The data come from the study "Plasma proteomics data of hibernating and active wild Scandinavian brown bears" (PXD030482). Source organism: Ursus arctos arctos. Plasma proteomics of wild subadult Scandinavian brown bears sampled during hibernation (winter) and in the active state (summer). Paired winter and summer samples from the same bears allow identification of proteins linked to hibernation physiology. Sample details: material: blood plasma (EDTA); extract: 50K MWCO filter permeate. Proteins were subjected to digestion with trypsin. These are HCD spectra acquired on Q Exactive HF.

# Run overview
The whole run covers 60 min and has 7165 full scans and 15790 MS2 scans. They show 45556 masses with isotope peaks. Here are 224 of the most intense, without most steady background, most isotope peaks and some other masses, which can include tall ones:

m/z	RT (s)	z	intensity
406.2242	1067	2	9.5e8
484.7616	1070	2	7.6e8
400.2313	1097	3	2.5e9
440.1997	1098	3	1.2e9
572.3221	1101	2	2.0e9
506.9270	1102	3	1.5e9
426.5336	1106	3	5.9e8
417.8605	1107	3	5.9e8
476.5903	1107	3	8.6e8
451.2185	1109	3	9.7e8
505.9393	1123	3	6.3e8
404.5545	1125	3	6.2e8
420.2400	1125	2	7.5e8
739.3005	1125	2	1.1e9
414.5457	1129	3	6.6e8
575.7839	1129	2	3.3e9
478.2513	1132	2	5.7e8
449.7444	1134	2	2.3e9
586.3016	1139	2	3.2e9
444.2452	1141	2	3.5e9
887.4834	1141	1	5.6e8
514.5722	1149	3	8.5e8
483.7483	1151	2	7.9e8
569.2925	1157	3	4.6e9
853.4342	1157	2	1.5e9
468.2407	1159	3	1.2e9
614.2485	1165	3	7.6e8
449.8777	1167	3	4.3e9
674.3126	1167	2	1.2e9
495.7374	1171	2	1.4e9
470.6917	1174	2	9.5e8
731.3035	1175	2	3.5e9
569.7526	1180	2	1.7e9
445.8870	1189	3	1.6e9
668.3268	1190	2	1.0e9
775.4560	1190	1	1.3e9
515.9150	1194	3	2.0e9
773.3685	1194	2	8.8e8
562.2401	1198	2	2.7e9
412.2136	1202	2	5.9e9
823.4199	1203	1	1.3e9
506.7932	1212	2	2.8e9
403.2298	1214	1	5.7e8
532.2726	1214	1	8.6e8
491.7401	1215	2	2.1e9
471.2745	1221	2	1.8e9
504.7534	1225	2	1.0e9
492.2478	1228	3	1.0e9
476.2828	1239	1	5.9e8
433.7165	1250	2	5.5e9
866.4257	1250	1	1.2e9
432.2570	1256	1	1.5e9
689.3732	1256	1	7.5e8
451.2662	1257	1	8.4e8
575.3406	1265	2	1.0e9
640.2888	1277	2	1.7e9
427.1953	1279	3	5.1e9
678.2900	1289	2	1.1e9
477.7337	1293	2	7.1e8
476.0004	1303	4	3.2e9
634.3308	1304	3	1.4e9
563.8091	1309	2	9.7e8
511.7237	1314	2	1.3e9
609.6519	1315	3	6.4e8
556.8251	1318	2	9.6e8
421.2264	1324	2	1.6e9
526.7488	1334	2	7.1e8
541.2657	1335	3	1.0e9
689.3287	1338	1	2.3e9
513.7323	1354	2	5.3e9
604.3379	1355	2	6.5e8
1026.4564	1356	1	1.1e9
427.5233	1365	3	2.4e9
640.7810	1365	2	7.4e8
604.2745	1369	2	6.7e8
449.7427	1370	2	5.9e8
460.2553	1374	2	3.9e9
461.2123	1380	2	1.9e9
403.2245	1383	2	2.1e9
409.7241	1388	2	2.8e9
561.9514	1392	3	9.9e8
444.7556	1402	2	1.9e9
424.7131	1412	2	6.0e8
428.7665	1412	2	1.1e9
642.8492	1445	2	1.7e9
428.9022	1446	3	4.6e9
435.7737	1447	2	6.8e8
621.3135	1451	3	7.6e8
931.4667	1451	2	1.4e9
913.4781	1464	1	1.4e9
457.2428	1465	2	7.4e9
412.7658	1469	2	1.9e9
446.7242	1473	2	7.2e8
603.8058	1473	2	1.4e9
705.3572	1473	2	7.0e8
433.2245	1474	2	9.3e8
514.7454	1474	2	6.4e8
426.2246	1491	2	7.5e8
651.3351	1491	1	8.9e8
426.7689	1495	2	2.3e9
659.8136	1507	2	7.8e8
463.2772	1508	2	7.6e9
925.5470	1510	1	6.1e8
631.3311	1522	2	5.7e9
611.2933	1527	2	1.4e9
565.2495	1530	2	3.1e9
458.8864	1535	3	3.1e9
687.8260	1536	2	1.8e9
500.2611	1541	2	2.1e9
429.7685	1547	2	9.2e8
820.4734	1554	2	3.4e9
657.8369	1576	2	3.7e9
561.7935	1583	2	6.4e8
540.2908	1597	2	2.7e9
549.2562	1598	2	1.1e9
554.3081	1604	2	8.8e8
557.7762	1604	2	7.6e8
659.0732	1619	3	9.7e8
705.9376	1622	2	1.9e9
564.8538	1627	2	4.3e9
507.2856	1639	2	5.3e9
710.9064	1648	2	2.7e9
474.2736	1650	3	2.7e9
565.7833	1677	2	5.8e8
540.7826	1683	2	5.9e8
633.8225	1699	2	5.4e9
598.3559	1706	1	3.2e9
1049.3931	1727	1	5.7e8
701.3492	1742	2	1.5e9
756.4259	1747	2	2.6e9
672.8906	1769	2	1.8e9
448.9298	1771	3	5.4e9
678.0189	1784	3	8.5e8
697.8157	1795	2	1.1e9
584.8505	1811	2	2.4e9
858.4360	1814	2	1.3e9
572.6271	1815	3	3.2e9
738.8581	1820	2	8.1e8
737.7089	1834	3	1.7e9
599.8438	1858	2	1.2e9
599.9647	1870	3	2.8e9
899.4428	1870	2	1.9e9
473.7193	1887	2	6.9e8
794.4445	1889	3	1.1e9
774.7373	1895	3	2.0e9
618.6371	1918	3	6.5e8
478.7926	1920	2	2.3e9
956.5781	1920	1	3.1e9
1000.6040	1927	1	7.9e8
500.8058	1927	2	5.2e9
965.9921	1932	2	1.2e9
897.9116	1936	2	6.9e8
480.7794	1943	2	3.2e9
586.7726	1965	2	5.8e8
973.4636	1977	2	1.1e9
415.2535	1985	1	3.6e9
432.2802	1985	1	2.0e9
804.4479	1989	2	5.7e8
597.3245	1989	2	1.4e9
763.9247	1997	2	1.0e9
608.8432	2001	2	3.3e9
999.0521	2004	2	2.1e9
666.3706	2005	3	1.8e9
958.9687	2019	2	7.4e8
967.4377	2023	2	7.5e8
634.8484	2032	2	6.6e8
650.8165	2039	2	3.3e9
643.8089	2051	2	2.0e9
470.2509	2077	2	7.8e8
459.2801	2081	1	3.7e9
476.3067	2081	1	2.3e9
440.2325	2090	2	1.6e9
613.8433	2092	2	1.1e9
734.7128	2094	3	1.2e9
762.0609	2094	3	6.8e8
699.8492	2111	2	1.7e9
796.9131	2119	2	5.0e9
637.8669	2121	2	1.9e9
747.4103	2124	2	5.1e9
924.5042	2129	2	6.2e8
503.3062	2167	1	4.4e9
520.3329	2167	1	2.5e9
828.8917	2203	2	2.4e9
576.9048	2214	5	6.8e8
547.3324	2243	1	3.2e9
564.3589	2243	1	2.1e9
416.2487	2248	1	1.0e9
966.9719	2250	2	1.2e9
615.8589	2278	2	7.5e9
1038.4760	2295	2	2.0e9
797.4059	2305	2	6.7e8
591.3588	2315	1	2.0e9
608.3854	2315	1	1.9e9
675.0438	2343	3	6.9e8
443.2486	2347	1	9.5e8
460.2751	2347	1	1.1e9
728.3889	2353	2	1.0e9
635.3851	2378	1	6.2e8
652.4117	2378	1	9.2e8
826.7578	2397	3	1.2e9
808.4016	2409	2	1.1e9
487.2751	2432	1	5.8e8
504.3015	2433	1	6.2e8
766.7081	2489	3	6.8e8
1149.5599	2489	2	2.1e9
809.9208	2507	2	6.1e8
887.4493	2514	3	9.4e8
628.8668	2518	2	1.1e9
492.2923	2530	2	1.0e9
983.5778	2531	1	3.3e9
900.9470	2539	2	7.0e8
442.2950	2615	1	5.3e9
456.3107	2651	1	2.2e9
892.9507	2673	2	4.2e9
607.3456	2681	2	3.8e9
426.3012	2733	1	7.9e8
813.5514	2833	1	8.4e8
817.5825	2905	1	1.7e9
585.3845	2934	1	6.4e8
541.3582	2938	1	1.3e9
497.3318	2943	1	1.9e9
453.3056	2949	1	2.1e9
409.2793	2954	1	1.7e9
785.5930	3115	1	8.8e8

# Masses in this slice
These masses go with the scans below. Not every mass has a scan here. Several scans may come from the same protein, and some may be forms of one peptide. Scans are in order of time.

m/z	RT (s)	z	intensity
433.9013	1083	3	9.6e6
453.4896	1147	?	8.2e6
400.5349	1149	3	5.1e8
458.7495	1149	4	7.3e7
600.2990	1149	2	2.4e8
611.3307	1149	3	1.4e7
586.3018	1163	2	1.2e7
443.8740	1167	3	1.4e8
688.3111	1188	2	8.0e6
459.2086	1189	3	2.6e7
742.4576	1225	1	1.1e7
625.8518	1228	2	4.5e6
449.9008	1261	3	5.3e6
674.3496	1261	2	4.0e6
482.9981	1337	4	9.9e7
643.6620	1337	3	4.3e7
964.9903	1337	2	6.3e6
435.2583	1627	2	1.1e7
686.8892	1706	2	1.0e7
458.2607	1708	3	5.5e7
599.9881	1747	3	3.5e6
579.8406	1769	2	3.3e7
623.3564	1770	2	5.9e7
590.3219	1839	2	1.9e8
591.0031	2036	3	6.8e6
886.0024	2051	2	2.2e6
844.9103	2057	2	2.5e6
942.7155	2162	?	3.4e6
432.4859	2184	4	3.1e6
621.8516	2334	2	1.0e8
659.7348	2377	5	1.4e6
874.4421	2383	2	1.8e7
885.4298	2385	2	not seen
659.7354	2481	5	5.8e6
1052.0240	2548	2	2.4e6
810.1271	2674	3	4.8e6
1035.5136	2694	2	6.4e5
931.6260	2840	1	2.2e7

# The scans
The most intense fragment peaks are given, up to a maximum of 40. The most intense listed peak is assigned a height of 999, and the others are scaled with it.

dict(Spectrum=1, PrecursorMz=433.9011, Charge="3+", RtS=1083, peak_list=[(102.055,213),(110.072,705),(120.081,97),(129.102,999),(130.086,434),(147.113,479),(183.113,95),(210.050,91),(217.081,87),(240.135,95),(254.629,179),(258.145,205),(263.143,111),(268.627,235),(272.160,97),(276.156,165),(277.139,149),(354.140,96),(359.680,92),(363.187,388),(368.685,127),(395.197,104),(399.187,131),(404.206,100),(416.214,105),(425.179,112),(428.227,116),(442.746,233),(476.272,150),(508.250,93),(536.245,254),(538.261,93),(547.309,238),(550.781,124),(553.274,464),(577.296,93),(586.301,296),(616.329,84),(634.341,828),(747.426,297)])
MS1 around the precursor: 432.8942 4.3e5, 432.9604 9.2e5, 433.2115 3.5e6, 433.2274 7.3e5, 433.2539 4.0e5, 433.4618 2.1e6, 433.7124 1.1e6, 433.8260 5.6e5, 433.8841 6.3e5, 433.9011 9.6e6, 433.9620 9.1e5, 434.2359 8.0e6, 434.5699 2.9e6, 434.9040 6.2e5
Matched peaks:
- y1-H2O, 129.10
- y6, 634.34
- immonium H, 110.07
- y1, 147.11
- b5, 553.27
- y1-NH3, 130.09
- y3, 363.19
- y7, 747.43
- y11 2+, 586.30
- b5-NH3, 536.25
- y5, 547.31
- b5-NH3 2+, 268.63
- y8 2+, 442.75
- immonium E, 102.06
- y2-H2O, 258.15
- y2, 276.16
- y4, 476.27
- b5 2+, 277.14
- b4-NH3, 399.19
- b7-NH3 2+, 368.69
- y10 2+, 550.78
- precursor-NH3 3+, 428.23
- internal ASEH, 425.18
- b4, 416.21
- b8-NH3 2+, 404.21
- internal LSA, 272.16
- internal SEH, 354.14
- b2-NH3, 183.11
- b11 2+, 577.30
- internal SE, 217.08
- y6-H2O, 616.33
Possible sequences:
1. KASEHLSALSEK (99%)
Source protein: Apolipoprotein A-I (APOA1, A0A452S0P0, Ursus americanus)

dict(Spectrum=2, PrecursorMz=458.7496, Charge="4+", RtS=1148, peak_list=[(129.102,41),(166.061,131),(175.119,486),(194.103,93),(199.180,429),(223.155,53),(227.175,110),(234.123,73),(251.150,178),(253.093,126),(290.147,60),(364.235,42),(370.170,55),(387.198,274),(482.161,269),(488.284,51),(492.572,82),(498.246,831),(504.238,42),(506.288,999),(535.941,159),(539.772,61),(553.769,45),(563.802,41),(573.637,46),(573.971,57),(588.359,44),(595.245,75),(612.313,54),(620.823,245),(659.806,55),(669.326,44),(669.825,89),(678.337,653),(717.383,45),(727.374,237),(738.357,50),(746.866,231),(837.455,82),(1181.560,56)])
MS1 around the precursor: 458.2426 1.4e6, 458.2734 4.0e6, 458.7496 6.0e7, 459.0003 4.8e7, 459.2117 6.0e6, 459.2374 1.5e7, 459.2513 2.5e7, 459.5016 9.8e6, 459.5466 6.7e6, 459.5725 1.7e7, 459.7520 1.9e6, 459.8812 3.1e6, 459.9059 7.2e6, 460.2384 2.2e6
Matched peaks:
- y9 2+, 506.29
- y13 3+, 498.25
- y12 2+, 678.34
- y1, 175.12
- a2, 199.18
- y3, 387.20
- internal HDND, 482.16
- y11 2+, 620.82
- y7, 727.37
- y13 2+, 746.87
- internal IH, 251.15
- y14 3+, 535.94
- internal HD, 253.09
- b2, 227.18
- y3 2+, 194.10
- y12-NH3 2+, 669.83
- y2, 290.15
- y15 3+ 13C, 573.97
- y3-NH3, 370.17
- y6-H2O, 612.31
- internal IH-CO, 223.16
- y13-NH3 2+, 738.36
- y15 3+, 573.64
- y12-H2O 2+, 669.33
- internal LIH, 364.24
- y10 2+, 563.80
Possible sequences:
1. LLIHDNDKRPSGVPDR (75%)
2. none of these (25%)

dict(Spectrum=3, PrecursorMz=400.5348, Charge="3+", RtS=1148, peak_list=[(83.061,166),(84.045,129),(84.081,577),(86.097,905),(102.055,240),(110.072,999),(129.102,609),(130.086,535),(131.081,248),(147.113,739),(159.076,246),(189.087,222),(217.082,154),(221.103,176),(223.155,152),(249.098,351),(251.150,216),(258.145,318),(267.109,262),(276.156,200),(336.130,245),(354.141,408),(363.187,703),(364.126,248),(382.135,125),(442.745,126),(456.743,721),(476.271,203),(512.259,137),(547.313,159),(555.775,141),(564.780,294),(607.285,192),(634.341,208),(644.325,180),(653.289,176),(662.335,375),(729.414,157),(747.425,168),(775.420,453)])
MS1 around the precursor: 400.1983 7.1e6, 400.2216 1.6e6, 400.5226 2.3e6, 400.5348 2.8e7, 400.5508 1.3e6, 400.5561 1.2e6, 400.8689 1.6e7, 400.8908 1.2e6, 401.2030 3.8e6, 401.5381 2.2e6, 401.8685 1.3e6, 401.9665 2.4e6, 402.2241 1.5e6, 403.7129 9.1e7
Against scan 1, the neutral mass is about 100.10 Da lighter. Shared peaks include scan 1's y1, y2, y3, y4 and y5.
Matched peaks:
- immonium H, 110.07
- immonium L/I, 86.10
- y1, 147.11
- y8 2+, 456.74
- y3, 363.19
- y1-H2O, 129.10
- immonium K-NH3, 84.08
- y1-NH3, 130.09
- y7, 775.42
- internal SEH, 354.14
- y6, 662.34
- internal EH-H2O, 249.10
- y2-H2O, 258.15
- y10 2+, 564.78
- internal EH, 267.11
- a2, 131.08
- b2, 159.08
- internal SEH-H2O, 336.13
- immonium E, 102.06
- internal SE-CO, 189.09
- internal HL, 251.15
- y4, 476.27
- y2, 276.16
- y6-H2O, 644.33
- b6, 653.29
- y5, 547.31
- internal SE, 217.08
- internal HL-CO, 223.16
- y10-H2O 2+, 555.78
- y9-H2O 2+, 512.26
- immonium E-H2O, 84.05
Possible sequences:
1. ASEHLS[+27.9949]ALSEK (85%)
2. none of these (15%)
Source protein: Apolipoprotein A-I (APOA1, A0A452S0P0, Ursus americanus)

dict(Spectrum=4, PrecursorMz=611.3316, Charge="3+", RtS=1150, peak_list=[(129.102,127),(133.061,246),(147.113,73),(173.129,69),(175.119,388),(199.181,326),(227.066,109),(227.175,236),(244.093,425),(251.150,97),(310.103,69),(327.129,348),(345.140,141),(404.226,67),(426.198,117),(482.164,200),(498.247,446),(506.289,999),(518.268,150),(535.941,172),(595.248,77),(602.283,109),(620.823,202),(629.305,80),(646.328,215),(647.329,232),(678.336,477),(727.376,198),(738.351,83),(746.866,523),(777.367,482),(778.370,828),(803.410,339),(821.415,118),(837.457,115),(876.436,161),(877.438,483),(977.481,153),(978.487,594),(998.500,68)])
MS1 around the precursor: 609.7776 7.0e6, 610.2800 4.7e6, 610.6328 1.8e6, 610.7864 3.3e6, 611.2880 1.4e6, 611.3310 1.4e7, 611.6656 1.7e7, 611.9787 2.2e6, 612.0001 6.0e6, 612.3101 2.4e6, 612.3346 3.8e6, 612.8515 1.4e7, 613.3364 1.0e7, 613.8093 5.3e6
Matched peaks:
- y9 2+, 506.29
- y13 2+, 746.87
- y12 2+, 678.34
- y13 3+, 498.25
- y1, 175.12
- y14 2+, 803.41
- a2, 199.18
- b2, 227.18
- y11 2+, 620.82
- internal HDND, 482.16
- y7, 727.38
- y14 3+, 535.94
- b7, 821.42
- y13-NH3 2+, 738.35
Possible sequences:
1. LLIHDNDKRPSGVPDR (40%)
2. none of these (60%)

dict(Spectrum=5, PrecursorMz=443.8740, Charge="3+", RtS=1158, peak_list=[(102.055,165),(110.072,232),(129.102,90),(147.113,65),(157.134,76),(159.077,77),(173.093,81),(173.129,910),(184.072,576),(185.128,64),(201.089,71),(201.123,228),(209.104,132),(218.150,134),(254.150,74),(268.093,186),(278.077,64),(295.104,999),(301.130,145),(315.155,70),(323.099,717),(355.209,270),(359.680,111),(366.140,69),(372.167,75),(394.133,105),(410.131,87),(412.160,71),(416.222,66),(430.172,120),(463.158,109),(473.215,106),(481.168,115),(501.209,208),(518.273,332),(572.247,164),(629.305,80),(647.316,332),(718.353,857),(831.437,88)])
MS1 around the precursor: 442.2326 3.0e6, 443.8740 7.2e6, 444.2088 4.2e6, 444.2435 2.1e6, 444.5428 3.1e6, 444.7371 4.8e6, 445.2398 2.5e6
Matched peaks:
- y6, 718.35
- b4-H2O, 323.10
- y4, 518.27
- y5, 647.32
- y3, 355.21
- immonium H, 110.07
- y2-NH3, 201.12
- internal AEYH, 501.21
- a1, 102.06
- internal YH, 301.13
- y2, 218.15
- internal HA, 209.10
- internal EYH, 430.17
- b6-H2O, 481.17
- y6 2+, 359.68
- b5-H2O, 394.13
- y1-H2O, 129.10
- y7, 831.44
- internal AE-CO, 173.09
- y5-H2O, 629.31
- internal AS, 159.08
- internal LA-CO, 157.13
- internal YHA, 372.17
- internal EYH-H2O, 412.16
- internal AE, 201.09
- y5-H2O 2+, 315.16
- y7 2+, 416.22
- y1, 147.11
- internal LA, 185.13
Possible sequences:
1. ED[-18.0106]GGASLAEYHAK (70%)
2. E[-18.0106]DGGASLAEYHAK (15%)
3. none of these (15%)
Too few site-determining ions to place the modification firmly.
Source protein: Apolipoprotein A-I (APOA1, A0A452S0P0, Ursus americanus)

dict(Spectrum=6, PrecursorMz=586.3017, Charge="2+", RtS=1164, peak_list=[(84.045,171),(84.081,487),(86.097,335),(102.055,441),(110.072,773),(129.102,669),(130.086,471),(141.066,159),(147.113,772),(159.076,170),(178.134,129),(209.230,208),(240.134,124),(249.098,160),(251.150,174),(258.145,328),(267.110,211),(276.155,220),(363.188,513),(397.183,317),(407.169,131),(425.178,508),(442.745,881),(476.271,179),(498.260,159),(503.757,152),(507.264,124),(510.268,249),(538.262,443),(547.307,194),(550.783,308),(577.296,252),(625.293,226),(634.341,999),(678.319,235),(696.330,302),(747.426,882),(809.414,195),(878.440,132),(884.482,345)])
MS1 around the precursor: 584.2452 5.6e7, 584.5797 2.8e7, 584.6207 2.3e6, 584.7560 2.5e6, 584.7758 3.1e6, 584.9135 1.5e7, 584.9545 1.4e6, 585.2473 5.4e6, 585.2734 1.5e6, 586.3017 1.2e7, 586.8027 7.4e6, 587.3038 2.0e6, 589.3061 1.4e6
Relative to scan 3, this peptide measures about 27.99 Da lighter. Recurring here: scan 3's b2, y1, y2, y3, y4 and y5. Shifted by that mass, divided by the ion's charge: that scan's b6 to 625.29, y6 to 634.34, y7 to 747.43, y8 2+ to 442.75, y10 2+ to 550.78.
Matched peaks:
- y6, 634.34
- y7, 747.43
- y8 2+, 442.75
- immonium H, 110.07
- y1, 147.11
- y1-H2O, 129.10
- y3, 363.19
- b4, 425.18
- immonium K-NH3, 84.08
- y1-NH3, 130.09
- b5, 538.26
- immonium E, 102.06
- y8, 884.48
- immonium L/I, 86.10
- y2-H2O, 258.15
- a4, 397.18
- y10 2+, 550.78
- b7, 696.33
- precursor-H2O 2+, 577.30
- a5, 510.27
- b7-H2O, 678.32
- b6, 625.29
- y2, 276.16
- internal EH, 267.11
- b8, 809.41
- y5, 547.31
- y4, 476.27
- internal HL, 251.15
- immonium E-H2O, 84.05
- b2, 159.08
- internal EH-H2O, 249.10
- b2-H2O, 141.07
- y9-H2O 2+, 498.26
- b9-H2O, 878.44
- b4-H2O, 407.17
- y9 2+, 507.26
Possible sequences:
1. ASEHLSALSEK (99%)
Source protein: Apolipoprotein A-I (APOA1, A0A452S0P0, Ursus americanus)

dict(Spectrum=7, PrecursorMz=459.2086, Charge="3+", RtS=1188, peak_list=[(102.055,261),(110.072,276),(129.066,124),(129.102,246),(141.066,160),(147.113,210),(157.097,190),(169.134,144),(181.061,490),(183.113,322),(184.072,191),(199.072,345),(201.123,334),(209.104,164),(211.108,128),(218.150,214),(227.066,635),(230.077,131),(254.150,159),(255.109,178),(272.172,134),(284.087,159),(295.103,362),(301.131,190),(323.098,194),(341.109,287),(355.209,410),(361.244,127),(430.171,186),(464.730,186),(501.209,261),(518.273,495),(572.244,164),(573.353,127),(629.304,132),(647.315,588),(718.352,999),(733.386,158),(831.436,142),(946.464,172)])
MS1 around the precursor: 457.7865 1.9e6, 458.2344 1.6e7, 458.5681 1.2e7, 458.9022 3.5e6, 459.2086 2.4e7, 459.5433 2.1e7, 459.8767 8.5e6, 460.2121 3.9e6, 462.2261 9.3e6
Matched peaks:
- y6, 718.35
- b2-H2O, 227.07
- y5, 647.32
- y4, 518.27
- y3, 355.21
- y2-NH3, 201.12
- b4-H2O, 341.11
- immonium H, 110.07
- internal AEYH, 501.21
- a1, 102.06
- y1-H2O, 129.10
- y2, 218.15
- y1, 147.11
- internal YH, 301.13
- internal EYH, 430.17
- y8-H2O 2+, 464.73
- y8, 946.46
- internal HA, 209.10
- b3-H2O, 284.09
- y7, 831.44
- y5-H2O, 629.30
- internal DGG, 230.08
- internal GA, 129.07
Possible sequences:
1. EDGGAS[+27.9949]LAEYHAK (90%)
Source protein: Apolipoprotein A-I (APOA1, A0A452S0P0, Ursus americanus)

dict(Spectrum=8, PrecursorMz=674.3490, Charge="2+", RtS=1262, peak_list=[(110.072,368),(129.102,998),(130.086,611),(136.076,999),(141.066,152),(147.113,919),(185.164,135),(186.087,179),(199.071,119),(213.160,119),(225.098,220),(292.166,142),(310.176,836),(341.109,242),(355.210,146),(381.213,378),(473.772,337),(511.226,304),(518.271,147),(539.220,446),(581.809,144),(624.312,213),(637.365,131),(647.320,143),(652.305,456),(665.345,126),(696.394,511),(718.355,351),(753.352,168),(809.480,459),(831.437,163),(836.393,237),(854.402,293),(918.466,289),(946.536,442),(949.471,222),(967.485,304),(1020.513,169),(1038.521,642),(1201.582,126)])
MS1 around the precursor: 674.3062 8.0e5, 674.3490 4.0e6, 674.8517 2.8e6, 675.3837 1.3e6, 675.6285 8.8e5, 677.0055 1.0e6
Matched peaks:
- immonium Y, 136.08
- y1-H2O, 129.10
- y1, 147.11
- y2, 310.18
- b11, 1038.52
- y1-NH3, 130.09
- y6, 696.39
- y7, 809.48
- b7, 652.31
- b6, 539.22
- y8, 946.54
- y3, 381.21
- immonium H, 110.07
- y8 2+, 473.77
- a6, 511.23
- b10, 967.49
- b9, 854.40
- b9-H2O, 836.39
- b10-H2O, 949.47
- a7, 624.31
- b3, 186.09
- b11-H2O, 1020.51
- b8, 753.35
- y10 2+, 581.81
- y2-H2O, 292.17
- precursor-H2O 2+, 665.35
- b12, 1201.58
Possible sequences:
1. GGASEHITTLAYK (99%)
Source protein: Complement component C8 beta chain (C8B, A0A384CRD2, Ursus maritimus)

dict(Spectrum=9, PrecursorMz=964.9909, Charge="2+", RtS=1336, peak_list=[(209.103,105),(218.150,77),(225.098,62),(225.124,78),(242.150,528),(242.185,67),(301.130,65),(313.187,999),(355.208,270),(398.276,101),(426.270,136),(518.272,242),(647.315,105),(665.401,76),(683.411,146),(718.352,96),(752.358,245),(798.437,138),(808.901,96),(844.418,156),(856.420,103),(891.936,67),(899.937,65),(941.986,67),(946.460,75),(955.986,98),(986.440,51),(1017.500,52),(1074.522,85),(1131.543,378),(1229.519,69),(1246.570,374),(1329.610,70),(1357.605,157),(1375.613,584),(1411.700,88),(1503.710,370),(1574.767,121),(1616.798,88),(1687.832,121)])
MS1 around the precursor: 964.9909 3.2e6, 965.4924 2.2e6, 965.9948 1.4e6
Compared with scan 7, the neutral mass is about 553.36 Da heavier. Shared peaks include that scan's y2, y3, y4, y5, y6 and y8.
Matched peaks:
- b3, 313.19
- y13, 1375.61
- b2, 242.15
- y11, 1131.54
- y12, 1246.57
- y14, 1503.71
- y3, 355.21
- y14 2+, 752.36
- y4, 518.27
- y13-H2O, 1357.61
- y16 2+, 844.42
- b6, 683.41
- b7, 798.44
- b4, 426.27
- b15, 1574.77
- y16, 1687.83
- y5, 647.32
- internal HA, 209.10
- b16 2+, 856.42
- a4, 398.28
- precursor-H2O 2+, 955.99
- y15 2+, 808.90
- y6, 718.35
- y15, 1616.80
- b14, 1411.70
- y10, 1074.52
- b2-NH3, 225.12
- y2, 218.15
- b6-H2O, 665.40
- y8, 946.46
- internal LK, 242.19
- b17 2+, 891.94
- internal YH, 301.13
- y17-NH3 2+, 899.94
- y9, 1017.50
Possible sequences:
1. LQALKEDGGAS[+27.9949]LAEYHAK (85%)
2. none of these (15%)
Source protein: Apolipoprotein A-I (APOA1, A0A452S0P0, Ursus americanus)

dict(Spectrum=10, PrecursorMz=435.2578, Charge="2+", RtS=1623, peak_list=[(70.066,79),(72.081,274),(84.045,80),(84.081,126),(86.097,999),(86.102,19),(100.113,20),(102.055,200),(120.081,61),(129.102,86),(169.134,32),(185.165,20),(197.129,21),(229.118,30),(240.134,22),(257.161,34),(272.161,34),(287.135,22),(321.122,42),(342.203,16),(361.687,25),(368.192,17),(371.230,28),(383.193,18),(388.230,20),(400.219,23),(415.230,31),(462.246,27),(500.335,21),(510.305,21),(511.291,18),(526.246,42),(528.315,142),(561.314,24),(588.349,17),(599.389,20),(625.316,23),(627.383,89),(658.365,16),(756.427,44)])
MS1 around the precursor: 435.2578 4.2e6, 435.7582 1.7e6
Matched peaks: no ion series assigned
Possible sequences: not identified

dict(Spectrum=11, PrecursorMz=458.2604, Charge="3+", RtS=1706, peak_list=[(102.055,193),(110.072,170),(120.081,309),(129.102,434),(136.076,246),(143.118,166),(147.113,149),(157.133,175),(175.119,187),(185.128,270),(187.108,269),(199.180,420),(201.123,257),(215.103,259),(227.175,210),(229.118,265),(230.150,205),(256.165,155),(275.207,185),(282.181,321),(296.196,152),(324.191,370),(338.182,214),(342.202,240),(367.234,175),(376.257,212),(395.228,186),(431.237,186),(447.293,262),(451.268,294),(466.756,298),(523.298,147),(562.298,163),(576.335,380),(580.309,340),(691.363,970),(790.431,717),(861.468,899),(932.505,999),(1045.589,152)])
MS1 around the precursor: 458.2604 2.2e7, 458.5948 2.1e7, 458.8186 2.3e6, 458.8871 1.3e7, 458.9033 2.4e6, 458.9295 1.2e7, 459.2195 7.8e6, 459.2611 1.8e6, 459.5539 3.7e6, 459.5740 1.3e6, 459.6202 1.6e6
Matched peaks:
- y9, 932.51
- y6, 691.36
- y8, 861.47
- y7, 790.43
- y1-H2O, 129.10
- internal LL-CO, 199.18
- y5, 576.34
- internal S[+27.9949]LL-H2O, 324.19
- y9 2+, 466.76
- internal LA, 185.13
- a2, 187.11
- internal S[+27.9949]L, 229.12
- y4, 447.29
- b2, 215.10
- internal S[+27.9949]L-CO, 201.12
- internal S[+27.9949]LL, 342.20
- y3, 376.26
- internal LL, 227.18
- internal TK, 230.15
- immonium E, 102.06
- y8 2+, 431.24
- y2, 275.21
- internal LA-CO, 157.13
- internal LAA, 256.17
- y10, 1045.59
- y1, 147.11
- y10 2+, 523.30
Possible sequences:
1. VS[+27.9949]LLAAVDEATKK (60%)
2. [+27.9949]-VSLLAAVDEATKK (25%)
3. none of these (15%)
Too few site-determining ions to place the modification firmly.
Source protein: Apolipoprotein A-I (APOA1, A0A452S0P0, Ursus americanus)

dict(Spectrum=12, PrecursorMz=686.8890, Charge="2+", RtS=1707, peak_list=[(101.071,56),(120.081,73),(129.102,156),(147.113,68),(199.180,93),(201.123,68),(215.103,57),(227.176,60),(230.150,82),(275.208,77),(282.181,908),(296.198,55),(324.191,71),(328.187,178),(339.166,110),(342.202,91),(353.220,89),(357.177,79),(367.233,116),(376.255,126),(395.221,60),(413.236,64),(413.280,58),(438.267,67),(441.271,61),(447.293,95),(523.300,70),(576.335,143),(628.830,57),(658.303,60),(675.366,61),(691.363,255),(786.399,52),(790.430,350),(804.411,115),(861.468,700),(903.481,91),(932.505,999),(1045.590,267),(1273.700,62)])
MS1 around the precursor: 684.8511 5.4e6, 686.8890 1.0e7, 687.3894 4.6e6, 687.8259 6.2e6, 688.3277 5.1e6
Matched peaks:
- y9, 932.51
- y8, 861.47
- y7, 790.43
- y10, 1045.59
- y6, 691.36
- b3, 328.19
- y1-H2O, 129.10
- y5, 576.34
- y3, 376.26
- y4, 447.29
- internal LL-CO, 199.18
- internal S[+27.9949]LL, 342.20
- internal TK, 230.15
- internal AAVD, 357.18
- y2, 275.21
- internal S[+27.9949]LL-H2O, 324.19
- y10 2+, 523.30
- y1, 147.11
- internal S[+27.9949]LLA, 413.24
- y12, 1273.70
- b4, 441.27
- internal LL, 227.18
- b2, 215.10
Possible sequences:
1. VS[+27.9949]LLAAVDEATKK (70%)
2. [+27.9949]-VSLLAAVDEATKK (15%)
Too few site-determining ions to place the modification firmly.
Source protein: Apolipoprotein A-I (APOA1, A0A452S0P0, Ursus americanus)

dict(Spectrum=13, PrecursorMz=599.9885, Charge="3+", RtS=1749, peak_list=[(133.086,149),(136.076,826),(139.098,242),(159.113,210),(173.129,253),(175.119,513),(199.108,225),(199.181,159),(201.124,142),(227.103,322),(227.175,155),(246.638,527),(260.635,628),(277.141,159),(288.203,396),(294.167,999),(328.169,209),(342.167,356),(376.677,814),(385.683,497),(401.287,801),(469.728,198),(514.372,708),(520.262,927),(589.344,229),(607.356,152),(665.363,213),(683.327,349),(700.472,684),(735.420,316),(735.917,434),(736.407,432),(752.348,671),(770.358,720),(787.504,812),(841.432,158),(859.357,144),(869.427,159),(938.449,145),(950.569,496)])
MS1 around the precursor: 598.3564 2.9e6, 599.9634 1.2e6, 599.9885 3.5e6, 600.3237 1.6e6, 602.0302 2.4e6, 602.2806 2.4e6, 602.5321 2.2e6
Matched peaks:
- y1, 175.12
- y2, 288.20
- b6-H2O, 589.34
- y5, 665.36
- y16-NH3 2+, 841.43
- b6, 607.36
Possible sequences:
1. VHAVLSPAGTEATFELR (90%)
Source protein: Alpha-1-B glycoprotein (A1BG, A0A452RZP9, Ursus americanus)

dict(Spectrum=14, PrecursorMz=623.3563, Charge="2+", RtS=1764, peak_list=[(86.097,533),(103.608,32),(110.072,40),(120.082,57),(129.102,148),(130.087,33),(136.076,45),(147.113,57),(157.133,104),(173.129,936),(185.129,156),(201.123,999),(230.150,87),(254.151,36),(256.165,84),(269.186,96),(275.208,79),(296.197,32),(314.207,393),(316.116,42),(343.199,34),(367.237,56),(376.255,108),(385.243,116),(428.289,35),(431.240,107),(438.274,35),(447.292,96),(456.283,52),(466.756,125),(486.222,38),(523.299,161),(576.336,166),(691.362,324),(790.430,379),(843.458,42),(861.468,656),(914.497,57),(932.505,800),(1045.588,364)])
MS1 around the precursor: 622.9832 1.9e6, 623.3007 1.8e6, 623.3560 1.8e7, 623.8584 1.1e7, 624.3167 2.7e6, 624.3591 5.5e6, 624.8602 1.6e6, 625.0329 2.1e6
Matched peaks:
- b2, 201.12
- a2, 173.13
- y9, 932.51
- y8, 861.47
- immonium L/I, 86.10
- b3, 314.21
- y7, 790.43
- y10, 1045.59
- y6, 691.36
- y5, 576.34
- y10 2+, 523.30
- internal LA, 185.13
- y1-H2O, 129.10
- y9 2+, 466.76
- b4, 385.24
- y3, 376.26
- y8 2+, 431.24
- internal LA-CO, 157.13
- y4, 447.29
- internal TK, 230.15
- internal LAA, 256.17
- y2, 275.21
- y9-H2O, 914.50
- y1, 147.11
- b4-H2O, 367.24
- b5, 456.28
- internal DEA, 316.12
- y8-H2O, 843.46
- a5, 428.29
- b5-H2O, 438.27
- y1-NH3, 130.09
- b3-H2O, 296.20
Possible sequences:
1. SLLAAVDEATKK (99%)
Source protein: Apolipoprotein A-I (APOA1, A0A452S0P0, Ursus americanus)

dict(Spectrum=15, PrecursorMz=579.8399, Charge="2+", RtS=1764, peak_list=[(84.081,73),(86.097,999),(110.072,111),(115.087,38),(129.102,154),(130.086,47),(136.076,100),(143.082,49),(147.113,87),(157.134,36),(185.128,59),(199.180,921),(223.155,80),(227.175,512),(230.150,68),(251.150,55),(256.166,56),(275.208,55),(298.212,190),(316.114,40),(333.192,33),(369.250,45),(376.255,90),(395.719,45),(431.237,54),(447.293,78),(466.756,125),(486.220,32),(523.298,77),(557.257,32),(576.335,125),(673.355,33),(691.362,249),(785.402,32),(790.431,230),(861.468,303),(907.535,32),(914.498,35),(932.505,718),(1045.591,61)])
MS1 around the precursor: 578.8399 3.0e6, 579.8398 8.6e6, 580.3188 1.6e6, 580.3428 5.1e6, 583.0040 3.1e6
Compared with scan 14, the neutral mass is about 87.03 Da lighter. The two peak together, so the shorter may have broken off the longer in the ion source. The peaks in common include that scan's y6, y7, y8, y8 2+, y9, y9 2+, y10 and y10 2+. Shifted by that mass: scan 14's b3 to 227.18 (b2 here), b4 to 298.21 (b3 here), b5 to 369.25 (b4 here).
Matched peaks:
- immonium L/I, 86.10
- a2, 199.18
- y9, 932.51
- b2, 227.18
- y8, 861.47
- y6, 691.36
- y7, 790.43
- b3, 298.21
- y1-H2O, 129.10
- y9 2+, 466.76
- y5, 576.34
- y3, 376.26
- y1, 147.11
- y4, 447.29
- y10 2+, 523.30
- immonium K-NH3, 84.08
- internal TK, 230.15
- y10, 1045.59
- internal LA, 185.13
- internal LAA, 256.17
- y2, 275.21
- y8 2+, 431.24
- internal AA, 143.08
- y1-NH3, 130.09
- b4, 369.25
- y7 2+, 395.72
- internal DEA, 316.11
- internal AA-CO, 115.09
- internal LA-CO, 157.13
- y9-H2O, 914.50
- y6-H2O, 673.36
Possible sequences:
1. LLAAVDEATKK (99%)
Source protein: Apolipoprotein A-I (APOA1, A0A452S0P0, Ursus americanus)

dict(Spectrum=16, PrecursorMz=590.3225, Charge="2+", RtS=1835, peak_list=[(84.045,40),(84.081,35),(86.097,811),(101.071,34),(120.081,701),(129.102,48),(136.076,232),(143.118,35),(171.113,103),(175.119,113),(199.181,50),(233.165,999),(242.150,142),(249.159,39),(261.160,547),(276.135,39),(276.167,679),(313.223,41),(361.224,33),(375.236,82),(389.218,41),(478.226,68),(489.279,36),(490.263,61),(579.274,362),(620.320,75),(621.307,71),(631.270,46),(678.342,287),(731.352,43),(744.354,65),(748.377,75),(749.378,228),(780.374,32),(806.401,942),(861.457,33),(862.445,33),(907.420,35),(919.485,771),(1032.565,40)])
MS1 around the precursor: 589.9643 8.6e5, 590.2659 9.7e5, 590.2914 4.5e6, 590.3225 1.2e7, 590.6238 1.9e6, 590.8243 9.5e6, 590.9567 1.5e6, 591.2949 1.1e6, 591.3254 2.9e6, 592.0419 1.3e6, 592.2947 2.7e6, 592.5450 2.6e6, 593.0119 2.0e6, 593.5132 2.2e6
Matched peaks:
- a2, 233.17
- y8, 806.40
- immonium L/I, 86.10
- y9, 919.49
- immonium F, 120.08
- y2, 276.17
- b2, 261.16
- y5, 579.27
- y6, 678.34
- y7, 749.38
- internal LGA, 242.15
- y1, 175.12
- internal LG, 171.11
- y4, 478.23
- y10, 1032.57
- internal LG-CO, 143.12
Possible sequences:
1. FLLGAVTSDTR (99%)
Source protein: Alpha-1-B glycoprotein (A1BG, A0A452RZP9, Ursus americanus)

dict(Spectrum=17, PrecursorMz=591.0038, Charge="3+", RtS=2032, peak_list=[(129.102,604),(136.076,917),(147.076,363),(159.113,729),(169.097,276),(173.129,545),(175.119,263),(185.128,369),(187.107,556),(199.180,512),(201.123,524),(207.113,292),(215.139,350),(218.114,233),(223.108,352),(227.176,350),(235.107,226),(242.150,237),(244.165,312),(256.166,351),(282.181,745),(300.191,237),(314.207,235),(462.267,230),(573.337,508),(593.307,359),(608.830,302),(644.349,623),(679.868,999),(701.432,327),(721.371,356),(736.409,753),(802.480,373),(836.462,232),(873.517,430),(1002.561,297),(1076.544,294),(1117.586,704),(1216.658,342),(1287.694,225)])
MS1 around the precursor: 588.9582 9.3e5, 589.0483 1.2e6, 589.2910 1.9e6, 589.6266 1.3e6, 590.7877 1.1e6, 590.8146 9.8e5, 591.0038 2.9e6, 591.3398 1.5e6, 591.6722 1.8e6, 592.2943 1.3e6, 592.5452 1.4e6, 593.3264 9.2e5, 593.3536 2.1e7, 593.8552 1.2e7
Matched peaks:
- y13 2+, 679.87
- y14 2+, 736.41
- b3-H2O, 282.18
- a2, 159.11
- y10, 1117.59
- y12 2+, 644.35
- b2, 187.11
- internal SL-CO, 173.13
- internal SL, 201.12
- internal LL-CO, 199.18
- y5, 573.34
- y8, 873.52
- y7, 802.48
- internal LA, 185.13
- y1, 147.08
- internal LAA, 256.17
- internal LL, 227.18
- y11, 1216.66
- y6, 701.43
- y11 2+, 608.83
- y9, 1002.56
- b2-H2O, 169.10
- internal AAV, 242.15
- b3, 300.19
- internal SLL, 314.21
- y2, 218.11
- y16 2+, 836.46
- y12, 1287.69
Possible sequences:
1. VSLLAAVDEATKKLNAQ (99%)
Source protein: Apolipoprotein A-I (APOA1, A0A452S0P0, Ursus americanus)

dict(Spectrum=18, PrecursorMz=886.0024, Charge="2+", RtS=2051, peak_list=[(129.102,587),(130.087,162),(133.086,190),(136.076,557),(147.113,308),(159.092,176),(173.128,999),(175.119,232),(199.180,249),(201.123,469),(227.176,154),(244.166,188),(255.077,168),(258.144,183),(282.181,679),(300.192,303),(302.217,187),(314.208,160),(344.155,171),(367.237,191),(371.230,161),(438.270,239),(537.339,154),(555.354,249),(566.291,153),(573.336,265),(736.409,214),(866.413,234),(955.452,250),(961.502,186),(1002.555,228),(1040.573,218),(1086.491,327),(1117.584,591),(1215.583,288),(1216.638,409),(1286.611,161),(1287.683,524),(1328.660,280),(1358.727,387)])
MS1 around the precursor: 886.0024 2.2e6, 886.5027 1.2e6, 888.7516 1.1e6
The same neutral mass as scan 17, in a different charge state and at about the same time. The peaks in common include scan 17's b3, y5, y9, y10, y11, y12 and y14 2+.
Matched peaks:
- b3-H2O, 282.18
- y10, 1117.58
- y12, 1287.68
- y11, 1216.64
- y13, 1358.73
- b3, 300.19
- y5, 573.34
- b6, 555.35
- y9, 1002.56
- y14 2+, 736.41
- internal SLL, 314.21
- b6-H2O, 537.34
Possible sequences:
1. VSLLAAVDEATKKLNAQ (90%)
Source protein: Apolipoprotein A-I (APOA1, A0A452S0P0, Ursus americanus)

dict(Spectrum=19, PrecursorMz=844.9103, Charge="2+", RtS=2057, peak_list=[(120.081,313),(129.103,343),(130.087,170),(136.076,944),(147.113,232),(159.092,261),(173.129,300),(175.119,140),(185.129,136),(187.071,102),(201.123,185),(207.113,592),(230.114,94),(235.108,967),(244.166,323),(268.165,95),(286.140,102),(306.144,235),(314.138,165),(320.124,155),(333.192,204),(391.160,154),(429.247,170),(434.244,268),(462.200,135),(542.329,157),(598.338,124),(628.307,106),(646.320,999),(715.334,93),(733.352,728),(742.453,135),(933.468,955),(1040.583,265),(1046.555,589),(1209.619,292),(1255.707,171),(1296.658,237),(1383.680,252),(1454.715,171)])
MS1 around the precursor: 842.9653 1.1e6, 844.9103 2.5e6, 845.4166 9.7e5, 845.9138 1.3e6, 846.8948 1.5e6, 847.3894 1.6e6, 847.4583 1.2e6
Matched peaks:
- y5, 646.32
- b2, 235.11
- y8, 933.47
- immonium Y, 136.08
- y6, 733.35
- a2, 207.11
- y9, 1046.56
- y1-H2O, 129.10
- internal LS-CO, 173.13
- y10, 1209.62
- y3, 434.24
- immonium W, 159.09
- y12, 1383.68
- y11, 1296.66
- b3, 306.14
- y1, 147.11
- y2, 333.19
- internal LS, 201.12
- y13, 1454.72
- y1-NH3, 130.09
- internal PDT, 314.14
- b5-H2O, 462.20
- y5-H2O, 628.31
- internal AAS, 230.11
- y6-H2O, 715.33
Possible sequences:
1. YAASSYLSLSPDTWK (75%)
2. none of these (25%)

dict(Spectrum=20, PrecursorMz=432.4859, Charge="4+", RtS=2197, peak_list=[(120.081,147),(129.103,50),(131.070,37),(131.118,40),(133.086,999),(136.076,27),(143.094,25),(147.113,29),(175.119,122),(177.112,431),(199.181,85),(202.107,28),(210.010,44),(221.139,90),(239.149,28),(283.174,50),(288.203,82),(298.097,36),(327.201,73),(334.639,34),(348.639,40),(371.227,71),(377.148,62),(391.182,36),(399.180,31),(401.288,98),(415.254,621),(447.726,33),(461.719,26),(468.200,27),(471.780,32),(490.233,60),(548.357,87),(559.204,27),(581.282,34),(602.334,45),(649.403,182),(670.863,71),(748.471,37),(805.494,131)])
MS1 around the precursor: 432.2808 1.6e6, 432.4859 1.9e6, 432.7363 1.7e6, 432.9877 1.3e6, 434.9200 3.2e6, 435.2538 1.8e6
Matched peaks:
- y5, 649.40
- immonium F, 120.08
- y7, 805.49
- y1, 175.12
- y3, 401.29
- y4, 548.36
- a2, 199.18
- y2, 288.20
- y12 2+, 670.86
- b9 2+, 490.23
- y11 2+, 602.33
- y6, 748.47
- b5, 581.28
- y8 2+, 471.78
- internal HGGF, 399.18
- internal LC[+57.0215]HG, 468.20
- b8 2+, 461.72
Possible sequences:
1. LLC[+57.0215]HGGFHGVTFLLR (99%)
Source protein: Alpha-1-B glycoprotein (A1BG, A0A452RZP9, Ursus americanus)

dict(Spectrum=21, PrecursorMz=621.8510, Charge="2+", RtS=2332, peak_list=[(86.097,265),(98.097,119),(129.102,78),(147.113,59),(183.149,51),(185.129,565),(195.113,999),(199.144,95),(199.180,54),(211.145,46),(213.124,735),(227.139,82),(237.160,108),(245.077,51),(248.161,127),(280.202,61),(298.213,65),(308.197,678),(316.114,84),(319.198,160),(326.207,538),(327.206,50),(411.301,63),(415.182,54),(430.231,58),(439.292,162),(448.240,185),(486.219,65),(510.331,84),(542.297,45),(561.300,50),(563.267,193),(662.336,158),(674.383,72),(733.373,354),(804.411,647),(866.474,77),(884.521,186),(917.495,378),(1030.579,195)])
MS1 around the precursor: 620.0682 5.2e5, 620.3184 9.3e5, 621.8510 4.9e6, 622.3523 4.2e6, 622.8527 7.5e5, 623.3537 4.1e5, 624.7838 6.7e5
Matched peaks:
- b2-H2O, 195.11
- b2, 213.12
- b3-H2O, 308.20
- y8, 804.41
- a2, 185.13
- b3, 326.21
- y9, 917.50
- y7, 733.37
- immonium L/I, 86.10
- y10, 1030.58
- y5, 563.27
- y4, 448.24
- b4, 439.29
- y3, 319.20
- y6, 662.34
- y2, 248.16
- a1, 98.10
- internal DEA, 316.11
- b5, 510.33
- y1-H2O, 129.10
- a3, 298.21
- y1, 147.11
- y4-H2O, 430.23
- internal AVDE, 415.18
- internal DE, 245.08
Possible sequences:
1. [+26.0157]-VSLLAAVDEATK (90%)
Source protein: Apolipoprotein A-I (APOA1, A0A452S0P0, Ursus americanus)

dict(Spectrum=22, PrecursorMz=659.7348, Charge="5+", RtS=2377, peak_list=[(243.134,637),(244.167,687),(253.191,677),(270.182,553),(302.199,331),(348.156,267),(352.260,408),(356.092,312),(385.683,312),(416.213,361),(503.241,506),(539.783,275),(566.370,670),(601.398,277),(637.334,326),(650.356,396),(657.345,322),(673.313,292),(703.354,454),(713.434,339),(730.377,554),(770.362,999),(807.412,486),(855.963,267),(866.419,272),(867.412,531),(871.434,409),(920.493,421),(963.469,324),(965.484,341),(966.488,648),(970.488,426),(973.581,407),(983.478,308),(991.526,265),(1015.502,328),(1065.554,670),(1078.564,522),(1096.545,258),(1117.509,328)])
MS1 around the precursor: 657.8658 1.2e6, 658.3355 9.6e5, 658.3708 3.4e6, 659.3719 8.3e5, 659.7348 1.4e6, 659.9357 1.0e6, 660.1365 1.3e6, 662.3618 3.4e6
Matched peaks:
- y6, 770.36
- b2, 243.13
- y9-H2O, 1078.56
- y6 2+, 385.68
- y8, 983.48
- y5, 673.31
- y9-H2O 2+, 539.78
- y9, 1096.55
Possible sequences:
1. LETPDFELFKDGVTQELVHLNVPAM[+15.9949]E[+14.0157]HR (30%)
2. none of these (70%)
Source protein: Alpha-1-B glycoprotein (A1BG, A0A452RZP9, Ursus americanus), if the peptide is right

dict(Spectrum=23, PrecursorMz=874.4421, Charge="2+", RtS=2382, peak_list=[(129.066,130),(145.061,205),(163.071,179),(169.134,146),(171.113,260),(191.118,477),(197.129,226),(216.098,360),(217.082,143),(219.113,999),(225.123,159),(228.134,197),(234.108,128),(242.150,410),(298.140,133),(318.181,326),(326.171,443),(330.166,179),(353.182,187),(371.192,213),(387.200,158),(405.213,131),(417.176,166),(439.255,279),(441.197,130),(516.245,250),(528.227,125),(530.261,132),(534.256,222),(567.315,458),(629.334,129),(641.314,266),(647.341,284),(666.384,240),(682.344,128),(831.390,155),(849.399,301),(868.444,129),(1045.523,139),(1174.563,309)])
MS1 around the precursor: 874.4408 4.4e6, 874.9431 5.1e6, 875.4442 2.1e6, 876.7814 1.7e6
Matched peaks:
- b2, 219.11
- a2, 191.12
- internal PVELQ, 567.32
- internal PVE, 326.17
- internal LQ, 242.15
- y3-H2O, 216.10
- b3, 318.18
- b11, 1174.56
- b8, 849.40
- b6, 647.34
- internal PVEL, 439.26
- internal VA, 171.11
- b5-H2O, 516.25
- internal PVELQV, 666.38
- internal PV, 197.13
- b5, 534.26
- internal ELQ, 371.19
- y2-H2O, 145.06
- internal QV, 228.13
- internal ELQ-H2O, 353.18
- internal SEL, 330.17
- y2, 163.07
- b4-H2O, 387.20
- b8-H2O, 831.39
- internal PV-CO, 169.13
- internal SE, 217.08
- b10, 1045.52
- b4, 405.21
- internal DPVE, 441.20
- internal AG, 129.07
- b6-H2O, 629.33
- y3, 234.11
Possible sequences:
1. AFVSELSDPVELQVAGS (99%)
Source protein: Alpha-1-B glycoprotein (A1BG, A0A452RZP9, Ursus americanus)

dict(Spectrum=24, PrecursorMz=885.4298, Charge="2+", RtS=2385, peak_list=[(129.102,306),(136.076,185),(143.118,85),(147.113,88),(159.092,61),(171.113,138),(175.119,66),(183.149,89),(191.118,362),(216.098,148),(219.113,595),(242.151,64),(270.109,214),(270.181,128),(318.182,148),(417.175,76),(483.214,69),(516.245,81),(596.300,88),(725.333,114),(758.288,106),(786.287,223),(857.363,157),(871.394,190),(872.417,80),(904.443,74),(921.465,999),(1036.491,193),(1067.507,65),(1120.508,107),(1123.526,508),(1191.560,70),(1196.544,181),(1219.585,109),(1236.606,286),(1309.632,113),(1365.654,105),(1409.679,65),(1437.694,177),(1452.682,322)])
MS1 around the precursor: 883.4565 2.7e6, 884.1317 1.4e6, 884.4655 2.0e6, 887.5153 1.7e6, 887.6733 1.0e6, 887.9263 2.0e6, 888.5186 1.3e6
Against scan 23, the neutral mass is about 21.98 Da heavier. Recurring here: scan 23's b2 and b3. Shifted by that mass: scan 23's b8 to 871.39, b10 to 1067.51, b11 to 1196.54.
Matched peaks:
- b2, 219.11
- y11, 1123.53
- a2, 191.12
- y14, 1452.68
- y12, 1236.61
- y10, 1036.49
- b8, 871.39
- b11, 1196.54
- b13, 1437.69
- b3, 318.18
- y3-H2O, 216.10
- internal VA, 171.11
- b12, 1309.63
- y12-NH3, 1219.59
- y13, 1365.65
- internal VA-CO, 143.12
- b5-H2O, 516.25
- b10, 1067.51
- internal LQ, 242.15
Possible sequences:
1. AFVSELSDPVELQVAGS + a sodium ion in place of a proton (+21.982 Da) (site open) (90%)
Source protein: Alpha-1-B glycoprotein (A1BG, A0A452RZP9, Ursus americanus)

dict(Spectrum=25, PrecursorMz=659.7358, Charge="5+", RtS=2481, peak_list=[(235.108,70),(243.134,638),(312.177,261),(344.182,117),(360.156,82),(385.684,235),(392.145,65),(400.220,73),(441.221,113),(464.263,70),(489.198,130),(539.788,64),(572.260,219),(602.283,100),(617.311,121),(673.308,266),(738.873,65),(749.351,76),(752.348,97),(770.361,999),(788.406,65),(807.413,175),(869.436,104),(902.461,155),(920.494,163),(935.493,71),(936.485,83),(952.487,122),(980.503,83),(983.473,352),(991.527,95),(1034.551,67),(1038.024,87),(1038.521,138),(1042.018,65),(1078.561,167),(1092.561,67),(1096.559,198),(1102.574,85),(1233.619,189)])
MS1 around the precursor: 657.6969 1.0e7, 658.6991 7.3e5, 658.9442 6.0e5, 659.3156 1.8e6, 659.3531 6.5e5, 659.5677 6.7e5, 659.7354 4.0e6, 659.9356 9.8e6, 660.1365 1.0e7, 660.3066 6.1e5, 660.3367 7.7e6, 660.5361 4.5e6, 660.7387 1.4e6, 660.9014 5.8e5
Matched peaks:
- y6, 770.36
- b2, 243.13
- y8, 983.47
- y5, 673.31
- y2, 312.18
- y6 2+, 385.68
- y9, 1096.56
- y10, 1233.62
- y15 2+, 902.46
- y18 2+ 13C, 1038.52
- internal PDFE, 489.20
- y10 2+, 617.31
- b3, 344.18
- y7, 869.44
- internal PDFEL, 602.28
- y6-H2O, 752.35
- y18 2+, 1038.02
- y17 2+, 980.50
- internal PDF, 360.16
- internal PDFELF, 749.35
- internal KDGV, 400.22
- internal VHLN, 464.26
- internal DFE, 392.15
Possible sequences:
1. LETPDFELFKDGVTQELVHLNVPAM[+15.9949]E[+14.0157]HR (35%)
2. none of these (65%)
Source protein: Alpha-1-B glycoprotein (A1BG, A0A452RZP9, Ursus americanus), if the peptide is right

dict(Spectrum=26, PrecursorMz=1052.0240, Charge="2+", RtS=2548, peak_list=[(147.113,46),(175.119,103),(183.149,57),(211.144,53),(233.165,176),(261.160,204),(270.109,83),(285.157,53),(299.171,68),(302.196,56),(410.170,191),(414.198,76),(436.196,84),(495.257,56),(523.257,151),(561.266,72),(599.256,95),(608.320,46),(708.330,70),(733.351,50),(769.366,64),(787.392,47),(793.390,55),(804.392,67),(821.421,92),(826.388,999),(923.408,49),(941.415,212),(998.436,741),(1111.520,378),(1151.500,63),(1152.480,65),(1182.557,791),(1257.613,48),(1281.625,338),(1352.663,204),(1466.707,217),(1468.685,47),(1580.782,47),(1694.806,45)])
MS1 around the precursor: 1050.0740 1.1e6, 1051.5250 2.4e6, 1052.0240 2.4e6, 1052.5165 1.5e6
Matched peaks:
- y7, 826.39
- y11, 1182.56
- y9, 998.44
- y10, 1111.52
- y12, 1281.63
- y14, 1466.71
- y8, 941.42
- b2, 261.16
- y13, 1352.66
- internal FFD, 410.17
- a2, 233.17
- b4, 523.26
- y1, 175.12
- y4, 599.26
- b7, 821.42
- y3, 436.20
- internal DLNA, 414.20
- internal LNA, 299.17
- b7-NH3, 804.39
- y6, 769.37
- a4, 495.26
- internal NAV, 285.16
- b6-NH3, 733.35
- y8-H2O, 923.41
- y16, 1694.81
Possible sequences:
1. IFFDLNAVALGN[+0.9840]GGLYTC[+57.0215]R picked at isotope +1 (90%)
Source protein: Alpha-1-B glycoprotein (A1BG, A0A452RZP9, Ursus americanus)

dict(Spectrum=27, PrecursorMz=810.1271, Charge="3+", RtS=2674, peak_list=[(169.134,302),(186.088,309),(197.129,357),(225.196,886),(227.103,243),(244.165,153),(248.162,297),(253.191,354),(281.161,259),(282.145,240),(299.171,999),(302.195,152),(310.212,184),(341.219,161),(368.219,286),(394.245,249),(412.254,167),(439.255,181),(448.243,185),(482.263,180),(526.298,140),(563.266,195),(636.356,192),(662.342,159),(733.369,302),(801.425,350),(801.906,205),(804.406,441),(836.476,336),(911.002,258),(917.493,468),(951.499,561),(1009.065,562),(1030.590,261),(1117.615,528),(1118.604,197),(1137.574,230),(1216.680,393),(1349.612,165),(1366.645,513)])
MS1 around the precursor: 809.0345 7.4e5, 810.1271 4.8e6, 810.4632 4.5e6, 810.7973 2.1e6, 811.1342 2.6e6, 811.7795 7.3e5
Relative to scan 21, this peptide measures about 1185.67 Da heavier. Recurring here: scan 21's y2, y4, y5, y6, y7, y8, y9 and y10.
Matched peaks:
- b3, 299.17
- y19 2+, 1009.07
- y11, 1117.62
- y9, 917.49
- y8, 804.41
- y12, 1216.68
- internal PV, 197.13
- b2, 186.09
- internal PV-CO, 169.13
- y7, 733.37
- y2, 248.16
- y10, 1030.59
- b3-H2O, 281.16
- y17 2+, 911.00
- b4-H2O, 394.25
- b3-NH3, 282.15
- y5, 563.27
- y4, 448.24
- internal LPV, 310.21
- internal PVLE, 439.26
- b4, 412.25
- y6, 662.34
Possible sequences:
1. QGLLPVLESFKVSLLAAVDEATK (99%)
Source protein: Apolipoprotein A-I (APOA1, A0A452S0P0, Ursus americanus)

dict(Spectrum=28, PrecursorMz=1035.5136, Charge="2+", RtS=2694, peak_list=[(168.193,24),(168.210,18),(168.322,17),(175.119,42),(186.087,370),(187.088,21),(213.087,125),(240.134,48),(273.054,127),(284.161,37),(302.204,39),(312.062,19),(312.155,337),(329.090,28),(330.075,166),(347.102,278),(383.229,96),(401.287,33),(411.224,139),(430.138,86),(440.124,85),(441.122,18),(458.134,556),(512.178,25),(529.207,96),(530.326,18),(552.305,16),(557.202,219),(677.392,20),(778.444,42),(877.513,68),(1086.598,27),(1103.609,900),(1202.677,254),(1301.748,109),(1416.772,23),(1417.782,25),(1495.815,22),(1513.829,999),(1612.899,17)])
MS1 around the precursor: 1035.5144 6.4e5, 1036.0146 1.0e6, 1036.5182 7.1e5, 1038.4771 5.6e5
Matched peaks:
- y13, 1513.83
- y9, 1103.61
- b4, 458.13
- internal GQ, 186.09
- internal VPD, 312.16
- y10, 1202.68
- b5, 557.20
- b3, 330.08
- internal VPDV, 411.22
- b2, 273.05
- internal PD, 213.09
- y11, 1301.75
- a5, 529.21
- a4, 430.14
- b4-H2O, 440.12
- y7, 877.51
- y6, 778.44
- y1, 175.12
- y3, 401.29
- y12 13C, 1417.78
- y12, 1416.77
- y13-H2O, 1495.82
- internal GQ 13C, 187.09
- y5, 677.39
- b3-H2O, 312.06
- y4, 530.33
- y14, 1612.90
- y9 2+, 552.31
Possible sequences:
1. C[+39.9949]EGQVPDVVPEVTFELLR (75%)
2. none of these (25%)
Source protein: a variant or close relative of Alpha-1-B glycoprotein (A1BG, A0A452RZP9, Ursus americanus), if the peptide is right

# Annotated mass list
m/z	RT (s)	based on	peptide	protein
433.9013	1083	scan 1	KASEHLSALSEK	APOA1
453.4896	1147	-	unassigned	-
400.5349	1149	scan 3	ASEHLS[+27.9949]ALSEK	APOA1
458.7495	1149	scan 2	LLIHDNDKRPSGVPDR (uncertain)	-
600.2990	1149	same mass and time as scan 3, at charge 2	ASEHLS[+27.9949]ALSEK	APOA1
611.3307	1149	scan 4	LLIHDNDKRPSGVPDR (only a guess)	-
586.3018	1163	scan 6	ASEHLSALSEK	APOA1
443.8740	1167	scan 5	ED[-18.0106]GGASLAEYHAK (site uncertain)	APOA1
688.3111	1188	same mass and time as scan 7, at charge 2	EDGGAS[+27.9949]LAEYHAK	APOA1
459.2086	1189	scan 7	EDGGAS[+27.9949]LAEYHAK	APOA1
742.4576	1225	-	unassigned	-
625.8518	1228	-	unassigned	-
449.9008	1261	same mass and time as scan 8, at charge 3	GGASEHITTLAYK	C8B
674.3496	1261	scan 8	GGASEHITTLAYK	C8B
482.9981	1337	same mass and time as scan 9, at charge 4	LQALKEDGGAS[+27.9949]LAEYHAK	APOA1
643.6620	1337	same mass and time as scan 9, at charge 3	LQALKEDGGAS[+27.9949]LAEYHAK	APOA1
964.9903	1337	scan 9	LQALKEDGGAS[+27.9949]LAEYHAK	APOA1
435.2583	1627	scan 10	unassigned	-
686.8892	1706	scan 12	VS[+27.9949]LLAAVDEATKK (site uncertain)	APOA1
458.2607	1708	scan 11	VS[+27.9949]LLAAVDEATKK (site uncertain)	APOA1
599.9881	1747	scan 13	VHAVLSPAGTEATFELR	A1BG
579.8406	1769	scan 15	LLAAVDEATKK	APOA1
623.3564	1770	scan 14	SLLAAVDEATKK	APOA1
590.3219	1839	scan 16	FLLGAVTSDTR	A1BG
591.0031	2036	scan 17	VSLLAAVDEATKKLNAQ	APOA1
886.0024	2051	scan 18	VSLLAAVDEATKKLNAQ	APOA1
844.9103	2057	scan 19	YAASSYLSLSPDTWK (uncertain)	-
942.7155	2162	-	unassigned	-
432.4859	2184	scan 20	LLC[+57.0215]HGGFHGVTFLLR	A1BG
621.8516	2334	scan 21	[+26.0157]-VSLLAAVDEATK	APOA1
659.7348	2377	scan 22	LETPDFELFKDGVTQELVHLNVPAM[+15.9949]E[+14.0157]HR (only a guess)	A1BG, if the peptide is right
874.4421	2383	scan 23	AFVSELSDPVELQVAGS	A1BG
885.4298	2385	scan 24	AFVSELSDPVELQVAGS, carrying a sodium ion in place of a proton (+21.982 Da) at an undetermined site	A1BG
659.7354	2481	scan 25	LETPDFELFKDGVTQELVHLNVPAM[+15.9949]E[+14.0157]HR (only a guess)	A1BG, if the peptide is right
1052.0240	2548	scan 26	IFFDLNAVALGN[+0.9840]GGLYTC[+57.0215]R picked at isotope +1	A1BG
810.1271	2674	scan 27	QGLLPVLESFKVSLLAAVDEATK	APOA1
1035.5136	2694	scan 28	C[+39.9949]EGQVPDVVPEVTFELLR (uncertain)	a variant or close relative of A1BG, if the peptide is right
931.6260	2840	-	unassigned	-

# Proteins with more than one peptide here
- Scans 1, 3, 5, 6, 7, 9, 11, 12, 14, 15, 17, 18, 21 and 27: 10 peptides of Apolipoprotein A-I (APOA1, A0A452S0P0, Ursus americanus). These scans cover residues 201-229 and 239-266 of its 266 residues.
- Scans 13, 16, 20, 23, 24 and 26: 5 peptides of Alpha-1-B glycoprotein (A1BG, A0A452RZP9, Ursus americanus). These scans cover residues 141-151, 200-214, 325-343, 412-428 and 549-565 of its 565 residues. Scans 22, 25 and 28 may belong here too.